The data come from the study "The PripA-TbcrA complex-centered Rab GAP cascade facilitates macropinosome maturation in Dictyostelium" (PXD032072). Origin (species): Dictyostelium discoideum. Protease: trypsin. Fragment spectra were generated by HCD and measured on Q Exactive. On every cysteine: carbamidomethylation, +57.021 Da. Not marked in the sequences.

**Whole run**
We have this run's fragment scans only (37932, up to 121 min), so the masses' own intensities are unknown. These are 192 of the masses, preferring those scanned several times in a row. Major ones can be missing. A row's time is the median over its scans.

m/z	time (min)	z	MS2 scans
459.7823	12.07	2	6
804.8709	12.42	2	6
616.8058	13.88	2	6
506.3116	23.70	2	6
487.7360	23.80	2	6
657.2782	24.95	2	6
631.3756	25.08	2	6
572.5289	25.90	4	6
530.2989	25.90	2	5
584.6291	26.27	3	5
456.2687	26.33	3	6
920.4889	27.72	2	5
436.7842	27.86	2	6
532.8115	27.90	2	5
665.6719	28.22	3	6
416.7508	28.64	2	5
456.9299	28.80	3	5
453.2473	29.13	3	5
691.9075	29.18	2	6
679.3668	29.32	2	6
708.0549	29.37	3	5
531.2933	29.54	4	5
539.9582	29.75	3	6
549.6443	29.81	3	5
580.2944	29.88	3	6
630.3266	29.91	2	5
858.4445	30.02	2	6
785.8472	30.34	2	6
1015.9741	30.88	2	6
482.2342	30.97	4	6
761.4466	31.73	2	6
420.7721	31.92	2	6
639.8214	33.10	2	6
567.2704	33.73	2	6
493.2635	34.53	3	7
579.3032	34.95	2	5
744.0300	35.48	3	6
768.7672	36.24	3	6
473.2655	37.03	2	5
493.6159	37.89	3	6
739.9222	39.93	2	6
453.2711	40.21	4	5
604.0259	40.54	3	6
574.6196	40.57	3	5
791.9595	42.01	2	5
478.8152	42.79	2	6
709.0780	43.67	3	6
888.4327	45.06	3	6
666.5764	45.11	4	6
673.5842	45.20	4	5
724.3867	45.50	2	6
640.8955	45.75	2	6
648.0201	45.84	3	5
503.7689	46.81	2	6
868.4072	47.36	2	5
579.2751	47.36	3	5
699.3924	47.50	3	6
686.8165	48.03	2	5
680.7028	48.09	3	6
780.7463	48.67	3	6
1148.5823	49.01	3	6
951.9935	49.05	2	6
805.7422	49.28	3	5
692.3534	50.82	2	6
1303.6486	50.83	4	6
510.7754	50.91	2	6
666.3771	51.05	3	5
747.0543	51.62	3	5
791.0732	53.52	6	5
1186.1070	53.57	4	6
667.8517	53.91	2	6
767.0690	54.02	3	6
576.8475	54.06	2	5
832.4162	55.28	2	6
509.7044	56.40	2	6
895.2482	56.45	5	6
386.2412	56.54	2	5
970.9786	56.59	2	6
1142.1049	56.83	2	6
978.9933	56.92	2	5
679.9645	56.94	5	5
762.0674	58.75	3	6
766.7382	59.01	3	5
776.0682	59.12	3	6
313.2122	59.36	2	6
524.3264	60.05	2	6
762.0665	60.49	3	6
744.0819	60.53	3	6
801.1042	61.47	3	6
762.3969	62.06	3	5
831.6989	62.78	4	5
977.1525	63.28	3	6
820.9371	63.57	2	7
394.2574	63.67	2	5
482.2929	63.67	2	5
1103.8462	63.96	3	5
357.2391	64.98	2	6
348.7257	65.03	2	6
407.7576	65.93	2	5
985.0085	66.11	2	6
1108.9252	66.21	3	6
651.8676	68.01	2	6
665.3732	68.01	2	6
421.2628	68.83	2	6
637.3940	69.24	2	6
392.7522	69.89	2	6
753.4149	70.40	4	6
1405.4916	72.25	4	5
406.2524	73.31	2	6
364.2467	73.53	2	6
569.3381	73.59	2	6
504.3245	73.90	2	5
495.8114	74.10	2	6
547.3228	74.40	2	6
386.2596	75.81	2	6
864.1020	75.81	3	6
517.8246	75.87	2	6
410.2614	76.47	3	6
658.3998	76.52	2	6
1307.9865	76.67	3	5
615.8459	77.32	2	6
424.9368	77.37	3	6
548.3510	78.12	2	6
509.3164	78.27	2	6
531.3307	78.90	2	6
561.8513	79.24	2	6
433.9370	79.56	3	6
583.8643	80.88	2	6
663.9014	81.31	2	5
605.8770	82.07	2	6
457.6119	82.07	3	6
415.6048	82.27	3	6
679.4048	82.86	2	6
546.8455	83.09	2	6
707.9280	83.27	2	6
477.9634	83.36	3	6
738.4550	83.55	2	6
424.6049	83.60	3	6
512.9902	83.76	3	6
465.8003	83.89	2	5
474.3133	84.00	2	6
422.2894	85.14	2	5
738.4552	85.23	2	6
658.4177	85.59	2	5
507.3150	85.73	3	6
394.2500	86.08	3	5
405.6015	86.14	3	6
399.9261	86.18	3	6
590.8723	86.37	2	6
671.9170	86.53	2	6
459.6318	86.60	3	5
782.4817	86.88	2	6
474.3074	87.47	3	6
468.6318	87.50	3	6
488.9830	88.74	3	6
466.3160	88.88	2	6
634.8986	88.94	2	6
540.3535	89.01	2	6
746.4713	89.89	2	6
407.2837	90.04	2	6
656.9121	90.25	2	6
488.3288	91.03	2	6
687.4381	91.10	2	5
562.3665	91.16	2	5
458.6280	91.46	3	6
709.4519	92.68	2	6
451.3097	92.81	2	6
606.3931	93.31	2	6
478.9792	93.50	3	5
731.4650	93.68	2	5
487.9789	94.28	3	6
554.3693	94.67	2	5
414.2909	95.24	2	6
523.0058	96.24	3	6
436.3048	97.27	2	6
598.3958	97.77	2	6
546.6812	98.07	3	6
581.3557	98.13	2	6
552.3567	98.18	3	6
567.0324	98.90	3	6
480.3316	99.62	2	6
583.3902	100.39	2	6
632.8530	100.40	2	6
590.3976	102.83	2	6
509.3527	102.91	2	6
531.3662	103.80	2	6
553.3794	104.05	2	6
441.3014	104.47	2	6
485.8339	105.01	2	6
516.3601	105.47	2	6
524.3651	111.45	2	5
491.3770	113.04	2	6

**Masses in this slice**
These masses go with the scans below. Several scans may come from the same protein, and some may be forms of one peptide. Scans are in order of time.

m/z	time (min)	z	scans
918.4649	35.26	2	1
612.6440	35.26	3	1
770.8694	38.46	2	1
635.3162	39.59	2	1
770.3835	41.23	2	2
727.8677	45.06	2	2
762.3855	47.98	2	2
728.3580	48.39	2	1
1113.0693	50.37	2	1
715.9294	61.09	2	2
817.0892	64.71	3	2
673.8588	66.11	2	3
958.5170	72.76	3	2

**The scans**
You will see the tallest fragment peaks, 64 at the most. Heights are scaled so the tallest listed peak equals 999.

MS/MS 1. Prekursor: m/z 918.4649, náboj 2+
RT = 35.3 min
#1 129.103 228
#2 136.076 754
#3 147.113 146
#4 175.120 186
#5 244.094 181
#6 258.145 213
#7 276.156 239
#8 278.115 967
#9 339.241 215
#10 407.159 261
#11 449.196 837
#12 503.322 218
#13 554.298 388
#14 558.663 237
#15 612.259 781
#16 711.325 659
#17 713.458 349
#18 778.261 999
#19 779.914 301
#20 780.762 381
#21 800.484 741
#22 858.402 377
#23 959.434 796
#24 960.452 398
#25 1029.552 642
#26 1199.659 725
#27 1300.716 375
Matches:
#1 YNEETGLNDSPLKVEK	99%
Source protein: Iron-binding zinc finger CDGSH type domain-containing protein (DDB_G0267712, Q55GD7)
Fragment matches: 129.103 = y1-H2O, 136.076 = Imm-Y, 147.113 = y1, 244.094 = int. NE, 258.145 = y2-H2O, 276.156 = y2, 278.115 = b2, 339.241 = int. PLK, 407.159 = b3, 503.322 = y4, 713.458 = y6, 779.914 = y14++, 800.484 = y7, 1029.552 = y9, 1199.659 = y11, 1300.716 = y12

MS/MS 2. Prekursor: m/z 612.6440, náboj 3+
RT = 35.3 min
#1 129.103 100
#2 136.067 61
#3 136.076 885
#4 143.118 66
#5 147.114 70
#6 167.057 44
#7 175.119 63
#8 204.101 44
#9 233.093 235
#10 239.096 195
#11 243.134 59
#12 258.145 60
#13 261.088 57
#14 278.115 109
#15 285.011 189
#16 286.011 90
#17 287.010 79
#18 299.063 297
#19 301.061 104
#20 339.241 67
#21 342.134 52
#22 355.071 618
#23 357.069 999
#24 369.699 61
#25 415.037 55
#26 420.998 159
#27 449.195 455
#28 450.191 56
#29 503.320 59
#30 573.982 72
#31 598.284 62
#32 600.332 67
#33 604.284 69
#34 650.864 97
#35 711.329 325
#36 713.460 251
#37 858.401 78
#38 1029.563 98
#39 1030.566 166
The same neutral mass as scan 1, at another charge and at about the same time. The peaks in common include that scan's b2, y1, y4, y6 and y9.
Matches:
#1 YNEETGLNDSPLKVEK	90%
Source protein: Iron-binding zinc finger CDGSH type domain-containing protein (DDB_G0267712, Q55GD7)
Fragment matches: 129.103 = y1-H2O, 136.076 = Imm-Y, 147.114 = y1, 258.145 = y2-H2O, 261.088 = b2-NH3, 278.115 = b2, 339.241 = int. PLK, 503.320 = y4, 600.332 = y11++, 650.864 = y12++, 713.460 = y6, 1029.563 = y9

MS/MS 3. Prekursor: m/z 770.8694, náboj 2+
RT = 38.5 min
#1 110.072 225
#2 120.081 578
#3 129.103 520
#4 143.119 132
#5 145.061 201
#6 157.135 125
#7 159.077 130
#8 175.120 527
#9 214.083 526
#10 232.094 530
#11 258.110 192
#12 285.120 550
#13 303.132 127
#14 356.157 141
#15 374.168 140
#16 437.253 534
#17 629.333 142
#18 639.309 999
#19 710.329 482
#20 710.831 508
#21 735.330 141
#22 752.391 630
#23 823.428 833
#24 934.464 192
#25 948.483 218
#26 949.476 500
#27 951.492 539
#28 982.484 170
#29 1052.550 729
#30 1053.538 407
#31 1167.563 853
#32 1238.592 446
Matches:
#1 SGSAADTQAISDYVR	99%
Source protein: Proteasome subunit beta type-6 (psmB6, Q55GJ6)
Fragment matches: 145.061 = b2, 159.077 = int. SA, 175.120 = y1, 214.083 = b3-H2O, 232.094 = b3, 258.110 = int. AAD, 285.120 = b4-H2O, 303.132 = b4, 356.157 = b5-H2O, 374.168 = b5, 437.253 = y3, 639.309 = y5, 752.391 = y6, 823.428 = y7, 934.464 = y8-NH3, 951.492 = y8, 1052.550 = y9, 1167.563 = y10, 1238.592 = y11

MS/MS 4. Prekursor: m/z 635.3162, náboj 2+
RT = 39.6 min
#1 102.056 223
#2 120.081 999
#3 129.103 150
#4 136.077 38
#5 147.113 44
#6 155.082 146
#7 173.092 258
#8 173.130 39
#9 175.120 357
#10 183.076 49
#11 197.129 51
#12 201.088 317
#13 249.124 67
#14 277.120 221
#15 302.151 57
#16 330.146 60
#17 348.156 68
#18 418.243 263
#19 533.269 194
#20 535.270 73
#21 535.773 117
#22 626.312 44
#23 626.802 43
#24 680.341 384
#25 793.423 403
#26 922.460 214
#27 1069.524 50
Matches:
#1 EAFELFDKDR	99%
Source protein: Myosin regulatory light chain (mlcR, P13833)
Fragment matches: 102.056 = a1, 120.081 = Imm-F, 173.092 = a2, 175.120 = y1, 183.076 = b2-H2O, 201.088 = b2, 249.124 = int. FE-CO, 277.120 = int. FE, 330.146 = b3-H2O, 348.156 = b3, 418.243 = y3, 533.269 = y4, 535.270 = y8++, 626.312 = parent-H2O++, 626.802 = parent-NH3++, 680.341 = y5, 793.423 = y6, 922.460 = y7, 1069.524 = y8

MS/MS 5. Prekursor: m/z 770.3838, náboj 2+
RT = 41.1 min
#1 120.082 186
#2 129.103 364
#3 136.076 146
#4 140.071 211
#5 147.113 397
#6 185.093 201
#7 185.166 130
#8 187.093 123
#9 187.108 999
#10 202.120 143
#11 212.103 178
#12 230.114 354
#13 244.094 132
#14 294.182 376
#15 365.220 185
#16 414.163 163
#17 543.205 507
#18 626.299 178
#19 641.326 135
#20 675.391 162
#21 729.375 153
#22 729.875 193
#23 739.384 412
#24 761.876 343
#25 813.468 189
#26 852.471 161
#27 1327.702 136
Matches:
#1 QTSNEQILM(+15.99)NAFK	99%
Source protein: Myosin regulatory light chain (mlcR, P13833)
Fragment matches: 120.082 = Imm-F, 129.103 = y1-H2O, 147.113 = y1, 202.120 = a2, 212.103 = b2-H2O, 230.114 = b2, 244.094 = int. NE, 294.182 = y2, 365.220 = y3, 414.163 = b4-NH3, 543.205 = b5-NH3, 626.299 = y5, 739.384 = y6, 852.471 = y7

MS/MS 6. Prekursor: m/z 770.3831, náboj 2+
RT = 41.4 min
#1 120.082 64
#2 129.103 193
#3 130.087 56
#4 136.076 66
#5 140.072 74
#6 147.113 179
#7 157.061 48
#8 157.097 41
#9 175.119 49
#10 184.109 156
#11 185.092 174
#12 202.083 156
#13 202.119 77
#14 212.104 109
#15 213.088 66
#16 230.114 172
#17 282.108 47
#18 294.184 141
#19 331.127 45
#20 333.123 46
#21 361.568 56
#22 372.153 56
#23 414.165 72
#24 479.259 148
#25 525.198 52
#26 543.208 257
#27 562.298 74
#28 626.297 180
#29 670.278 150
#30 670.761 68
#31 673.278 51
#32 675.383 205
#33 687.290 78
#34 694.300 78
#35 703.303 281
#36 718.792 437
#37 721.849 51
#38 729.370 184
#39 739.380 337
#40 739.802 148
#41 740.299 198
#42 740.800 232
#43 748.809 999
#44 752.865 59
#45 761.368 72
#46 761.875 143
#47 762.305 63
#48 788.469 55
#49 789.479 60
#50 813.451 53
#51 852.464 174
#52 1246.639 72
The same precursor as scan 5 and at about the same time. Recurring here: scan 5's b2, y1, y2, y5, y6 and y7.
Matches:
#1 QTSNEQILM(+15.99)NAFK	99%
Source protein: Myosin regulatory light chain (mlcR, P13833)
Fragment matches: 120.082 = Imm-F, 129.103 = y1-H2O, 130.087 = y1-NH3, 147.113 = y1, 202.119 = a2, 212.104 = b2-H2O, 213.088 = b2-NH3, 230.114 = b2, 294.184 = y2, 331.127 = int. SNE, 333.123 = int. M(+15.99)NA, 372.153 = int. NEQ, 414.165 = b4-NH3, 479.259 = y4, 543.208 = b5-NH3, 562.298 = y5-CH4SO, 626.297 = y5, 670.278 = b6-H2O, 675.383 = y6-CH4SO, 739.380 = y6, 761.368 = parent-H2O++, 761.875 = parent-NH3++, 788.469 = y7-CH4SO, 852.464 = y7, 1246.639 = y11-CH4SO

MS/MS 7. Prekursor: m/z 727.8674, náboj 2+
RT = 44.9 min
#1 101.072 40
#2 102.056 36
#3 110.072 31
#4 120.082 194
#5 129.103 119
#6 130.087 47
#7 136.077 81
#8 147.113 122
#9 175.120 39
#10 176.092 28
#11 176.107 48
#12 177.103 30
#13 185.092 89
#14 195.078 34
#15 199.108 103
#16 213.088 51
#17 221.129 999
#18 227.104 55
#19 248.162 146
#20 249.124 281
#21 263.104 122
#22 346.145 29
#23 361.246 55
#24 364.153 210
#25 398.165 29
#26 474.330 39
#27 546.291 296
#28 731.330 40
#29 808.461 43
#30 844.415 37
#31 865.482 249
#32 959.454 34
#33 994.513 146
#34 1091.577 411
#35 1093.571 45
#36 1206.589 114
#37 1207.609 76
Matches:
#1 TFDPEGNGYILTK	99%
Source protein: Myosin regulatory light chain (mlcR, P13833)
Fragment matches: 102.056 = Imm-E, 120.082 = Imm-F, 129.103 = y1-H2O, 130.087 = y1-NH3, 136.077 = Imm-Y, 147.113 = y1, 185.092 = int. DP-CO, 199.108 = int. PE-CO, 213.088 = int. DP, 221.129 = a2, 227.104 = int. PE, 248.162 = y2, 249.124 = b2, 263.104 = int. FD, 361.246 = y3, 364.153 = b3, 474.330 = y4, 546.291 = y10++, 808.461 = y7, 865.482 = y8, 1091.577 = y10

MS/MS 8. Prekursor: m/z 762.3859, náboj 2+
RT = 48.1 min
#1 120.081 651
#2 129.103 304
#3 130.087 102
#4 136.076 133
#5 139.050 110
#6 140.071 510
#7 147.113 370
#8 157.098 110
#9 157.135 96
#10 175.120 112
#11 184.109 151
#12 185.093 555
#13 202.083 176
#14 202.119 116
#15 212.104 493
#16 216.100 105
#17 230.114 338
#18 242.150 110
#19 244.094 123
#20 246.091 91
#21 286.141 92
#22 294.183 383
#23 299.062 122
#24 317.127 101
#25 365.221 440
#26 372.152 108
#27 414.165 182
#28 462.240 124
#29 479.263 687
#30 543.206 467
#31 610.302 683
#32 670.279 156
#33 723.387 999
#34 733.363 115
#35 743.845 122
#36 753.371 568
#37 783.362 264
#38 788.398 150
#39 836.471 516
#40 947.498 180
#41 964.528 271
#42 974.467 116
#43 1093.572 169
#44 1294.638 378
Relative to scan 6, this peptide measures about 15.99 Da lighter. Shared peaks include that scan's b2, y1, y2 and y4. Shifted by that mass: that scan's y5 to 610.302, y6 to 723.387, y7 to 836.471.
Matches:
#1 QTSNEQILMNAFK	99%
Source protein: Myosin regulatory light chain (mlcR, P13833)
Fragment matches: 120.081 = Imm-F, 129.103 = y1-H2O, 130.087 = y1-NH3, 147.113 = y1, 202.083 = int. SN, 202.119 = a2, 212.104 = b2-H2O, 216.100 = int. NE-CO, 230.114 = b2, 242.150 = int. QI, 244.094 = int. NE, 246.091 = int. MN, 294.183 = y2, 317.127 = int. MNA, 365.221 = y3, 372.152 = int. NEQ, 414.165 = b4-NH3, 462.240 = y4-NH3, 479.263 = y4, 543.206 = b5-NH3, 610.302 = y5, 670.279 = b6-H2O, 723.387 = y6, 753.371 = parent-H2O++, 783.362 = b7-H2O, 836.471 = y7, 947.498 = y8-NH3, 964.528 = y8, 1093.572 = y9, 1294.638 = y11

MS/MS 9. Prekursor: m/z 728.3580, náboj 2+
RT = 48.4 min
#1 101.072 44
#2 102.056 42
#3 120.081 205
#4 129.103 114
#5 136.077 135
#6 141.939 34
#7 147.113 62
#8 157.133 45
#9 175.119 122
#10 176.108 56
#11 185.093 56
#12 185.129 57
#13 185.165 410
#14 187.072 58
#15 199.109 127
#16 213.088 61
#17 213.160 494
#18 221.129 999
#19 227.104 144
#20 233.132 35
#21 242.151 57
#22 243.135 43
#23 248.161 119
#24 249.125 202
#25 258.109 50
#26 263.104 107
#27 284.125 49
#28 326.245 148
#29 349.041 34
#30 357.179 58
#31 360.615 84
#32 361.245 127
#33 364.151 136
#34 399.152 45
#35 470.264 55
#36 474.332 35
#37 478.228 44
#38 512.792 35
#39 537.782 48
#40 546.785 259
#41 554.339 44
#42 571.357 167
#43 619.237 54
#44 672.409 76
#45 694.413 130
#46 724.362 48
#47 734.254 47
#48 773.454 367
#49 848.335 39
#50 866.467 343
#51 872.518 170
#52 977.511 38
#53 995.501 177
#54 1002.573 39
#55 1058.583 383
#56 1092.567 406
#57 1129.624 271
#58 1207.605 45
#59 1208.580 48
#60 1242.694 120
Compared with scan 7, the neutral mass is about 0.98 Da heavier. The peaks in common include scan 7's b2, b3, y1, y2, y3 and y4. Moved by the same mass, divided by the ion's charge: that scan's y8 to 866.467, y10 to 1092.567, y10++ to 546.785.
Matches:
#1 TFDPEGN(+0.98)GYILTK	98%
Source protein: Myosin regulatory light chain (mlcR, P13833)
Fragment matches: 102.056 = Imm-E, 120.081 = Imm-F, 129.103 = y1-H2O, 136.077 = Imm-Y, 147.113 = y1, 185.093 = int. DP-CO, 187.072 = int. EG, 199.109 = int. PE-CO, 213.088 = int. DP, 221.129 = a2, 227.104 = int. PE, 248.161 = y2, 249.125 = b2, 263.104 = int. FD, 284.125 = int. PEG, 361.245 = y3, 364.151 = b3, 399.152 = int. DPEG, 474.332 = y4, 537.782 = y10-H2O++, 546.785 = y10++, 619.237 = int. PEGN(+0.98)GY, 694.413 = y6, 866.467 = y8, 977.511 = y9-H2O, 995.501 = y9, 1092.567 = y10, 1207.605 = y11

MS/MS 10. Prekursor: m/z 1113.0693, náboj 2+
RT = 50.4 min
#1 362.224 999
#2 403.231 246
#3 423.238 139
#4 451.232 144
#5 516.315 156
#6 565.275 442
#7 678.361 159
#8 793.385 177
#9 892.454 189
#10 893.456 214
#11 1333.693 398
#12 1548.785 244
Matches:
#1 LGE(+14.02)HNIDVLEGNEQFINAAK	35%
#2 something unlisted	65%
Source protein: Trypsin (P00761, Sus scrofa), a common contaminant, if the peptide is right
Fragment matches: 403.231 = y4, 423.238 = a4, 451.232 = b4, 516.315 = y5, 565.275 = b5, 678.361 = b6, 793.385 = b7, 892.454 = b8, 893.456 = b8 isotope

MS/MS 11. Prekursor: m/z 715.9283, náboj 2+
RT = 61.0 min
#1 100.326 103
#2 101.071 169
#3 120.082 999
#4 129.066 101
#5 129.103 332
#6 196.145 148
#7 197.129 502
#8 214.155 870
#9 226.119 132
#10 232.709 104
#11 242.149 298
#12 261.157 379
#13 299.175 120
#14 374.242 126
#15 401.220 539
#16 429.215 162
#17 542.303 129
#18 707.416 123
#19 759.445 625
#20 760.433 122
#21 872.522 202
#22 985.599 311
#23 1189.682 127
Matches:
#1 QIGFLLGQSLINK	99%
Source protein: N-acetyltransferase domain-containing protein (DDB_G0288865, Q54IG0)
Fragment matches: 101.071 = a1, 120.082 = Imm-F, 129.103 = y1-H2O, 214.155 = a2, 242.149 = b2, 261.157 = y2, 299.175 = b3, 374.242 = y3, 429.215 = b4-NH3, 542.303 = b5-NH3, 707.416 = parent-NH3++, 759.445 = y7, 872.522 = y8, 985.599 = y9, 1189.682 = y11

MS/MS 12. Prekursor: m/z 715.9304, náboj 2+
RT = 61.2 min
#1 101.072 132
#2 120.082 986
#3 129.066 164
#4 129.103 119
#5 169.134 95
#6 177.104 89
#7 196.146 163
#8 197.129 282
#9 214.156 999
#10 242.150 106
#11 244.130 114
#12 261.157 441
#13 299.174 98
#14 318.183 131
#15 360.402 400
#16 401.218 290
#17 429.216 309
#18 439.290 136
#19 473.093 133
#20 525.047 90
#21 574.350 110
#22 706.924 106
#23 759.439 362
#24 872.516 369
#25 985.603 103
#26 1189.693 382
The same precursor as scan 11 and at about the same time. Shared peaks include scan 11's b2, b3, y2, y7, y8, y9 and y11.
Matches:
#1 QIGFLLGQSLINK	99%
Source protein: N-acetyltransferase domain-containing protein (DDB_G0288865, Q54IG0)
Fragment matches: 101.072 = a1, 120.082 = Imm-F, 129.103 = y1-H2O, 214.156 = a2, 242.150 = b2, 244.130 = y2-NH3, 261.157 = y2, 299.174 = b3, 318.183 = int. IGF, 429.216 = b4-NH3, 574.350 = y5, 706.924 = parent-H2O++, 759.439 = y7, 872.516 = y8, 985.603 = y9, 1189.693 = y11

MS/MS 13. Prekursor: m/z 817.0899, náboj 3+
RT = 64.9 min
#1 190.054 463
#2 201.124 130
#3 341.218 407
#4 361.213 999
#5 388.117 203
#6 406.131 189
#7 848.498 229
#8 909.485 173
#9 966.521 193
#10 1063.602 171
Matches:
#1 (+42.01)-M(+15.99)DTLINYYSNLSKPLPEAPPK	90%
Source protein: Iron-binding zinc finger CDGSH type domain-containing protein (DDB_G0267712, Q55GD7)
Fragment matches: 190.054 = b1, 201.124 = int. LS, 341.218 = y3, 388.117 = b3-H2O, 406.131 = b3, 848.498 = y8, 909.485 = y16++, 1063.602 = y10

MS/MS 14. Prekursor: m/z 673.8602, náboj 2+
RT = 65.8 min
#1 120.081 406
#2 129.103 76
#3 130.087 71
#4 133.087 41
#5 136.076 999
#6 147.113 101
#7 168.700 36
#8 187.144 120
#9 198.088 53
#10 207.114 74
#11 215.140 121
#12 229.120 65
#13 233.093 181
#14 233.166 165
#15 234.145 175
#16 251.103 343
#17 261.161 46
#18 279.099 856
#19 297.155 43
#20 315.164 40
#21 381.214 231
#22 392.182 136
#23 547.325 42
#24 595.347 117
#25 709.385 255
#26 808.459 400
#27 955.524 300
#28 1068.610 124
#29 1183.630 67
Matches:
#1 YDLFVNTLFSK	99%
Source protein: Myosin regulatory light chain (mlcR, P13833)
Fragment matches: 120.081 = Imm-F, 129.103 = y1-H2O, 130.087 = y1-NH3, 136.076 = Imm-Y, 147.113 = y1, 187.144 = int. TL-CO, 215.140 = int. TL, 229.120 = int. DL, 233.166 = int. LF-CO, 234.145 = y2, 251.103 = a2, 261.161 = int. LF, 279.099 = b2, 297.155 = int. VNT-H2O, 315.164 = int. VNT, 381.214 = y3, 392.182 = b3, 595.347 = y5, 709.385 = y6, 808.459 = y7, 955.524 = y8, 1068.610 = y9, 1183.630 = y10

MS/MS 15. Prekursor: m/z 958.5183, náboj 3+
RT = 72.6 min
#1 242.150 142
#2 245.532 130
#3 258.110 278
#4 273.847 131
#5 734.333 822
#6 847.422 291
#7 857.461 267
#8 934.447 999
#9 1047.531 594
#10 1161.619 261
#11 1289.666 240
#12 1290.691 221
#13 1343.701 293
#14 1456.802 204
Matches:
#1 ALTTLGDKLTEAELQELLSISENEQK	90%
Source protein: Myosin regulatory light chain (mlcR, P13833)
Fragment matches: 242.150 = int. LQ, 258.110 = int. QE, 734.333 = y6, 847.422 = y7, 857.461 = b16++, 934.447 = y8, 1047.531 = y9, 1289.666 = y11, 1343.701 = b13, 1456.802 = b14

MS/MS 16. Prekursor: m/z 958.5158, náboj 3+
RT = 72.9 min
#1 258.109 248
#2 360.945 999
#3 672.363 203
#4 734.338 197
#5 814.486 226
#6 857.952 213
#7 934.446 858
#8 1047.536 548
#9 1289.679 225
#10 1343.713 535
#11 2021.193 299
Same precursor as scan 15 and at about the same time. The peaks in common include scan 15's b13, y6, y8, y9 and y11.
Matches:
#1 ALTTLGDKLTEAELQELLSISENEQK	60%
#2 something unlisted	40%
Source protein: Myosin regulatory light chain (mlcR, P13833), if the peptide is right
Fragment matches: 258.109 = int. QE, 672.363 = b7, 734.338 = y6, 934.446 = y8, 1047.536 = y9, 1289.679 = y11, 1343.713 = b13

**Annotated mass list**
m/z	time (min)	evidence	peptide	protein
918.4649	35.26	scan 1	YNEETGLNDSPLKVEK	Iron-binding zinc finger CDGSH type domain-containing protein (Q55GD7)
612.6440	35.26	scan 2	YNEETGLNDSPLKVEK	Iron-binding zinc finger CDGSH type domain-containing protein (Q55GD7)
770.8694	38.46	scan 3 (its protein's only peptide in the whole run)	SGSAADTQAISDYVR	psmB6 (rests on one peptide)
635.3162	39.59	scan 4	EAFELFDKDR	mlcR
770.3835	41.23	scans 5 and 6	QTSNEQILM(+15.99)NAFK	mlcR
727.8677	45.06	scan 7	TFDPEGNGYILTK	mlcR
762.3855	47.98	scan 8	QTSNEQILMNAFK	mlcR
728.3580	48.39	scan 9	TFDPEGN(+0.98)GYILTK	mlcR
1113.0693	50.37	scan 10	LGE(+14.02)HNIDVLEGNEQFINAAK (only a guess)	Trypsin (P00761) of Sus scrofa, a contaminant, if the peptide is right
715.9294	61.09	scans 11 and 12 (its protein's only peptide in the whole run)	QIGFLLGQSLINK	N-acetyltransferase domain-containing protein (Q54IG0) (rests on one peptide)
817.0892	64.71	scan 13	(+42.01)-M(+15.99)DTLINYYSNLSKPLPEAPPK	Iron-binding zinc finger CDGSH type domain-containing protein (Q55GD7)
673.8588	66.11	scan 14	YDLFVNTLFSK	mlcR
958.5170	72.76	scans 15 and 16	ALTTLGDKLTEAELQELLSISENEQK	mlcR

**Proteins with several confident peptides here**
- Scans 1, 2 and 13: 2 peptides of Iron-binding zinc finger CDGSH type domain-containing protein (DDB_G0267712, Q55GD7). These scans cover residues 1-21 and 66-81 of its 145 residues.
- Scans 4, 5, 6, 7, 8, 9, 14 and 15: 5 peptides of Myosin regulatory light chain (mlcR, P13833). These scans cover residues 27-36, 91-116, 121-146 and 150-160 of its 161 residues. Scan 16 may belong here too.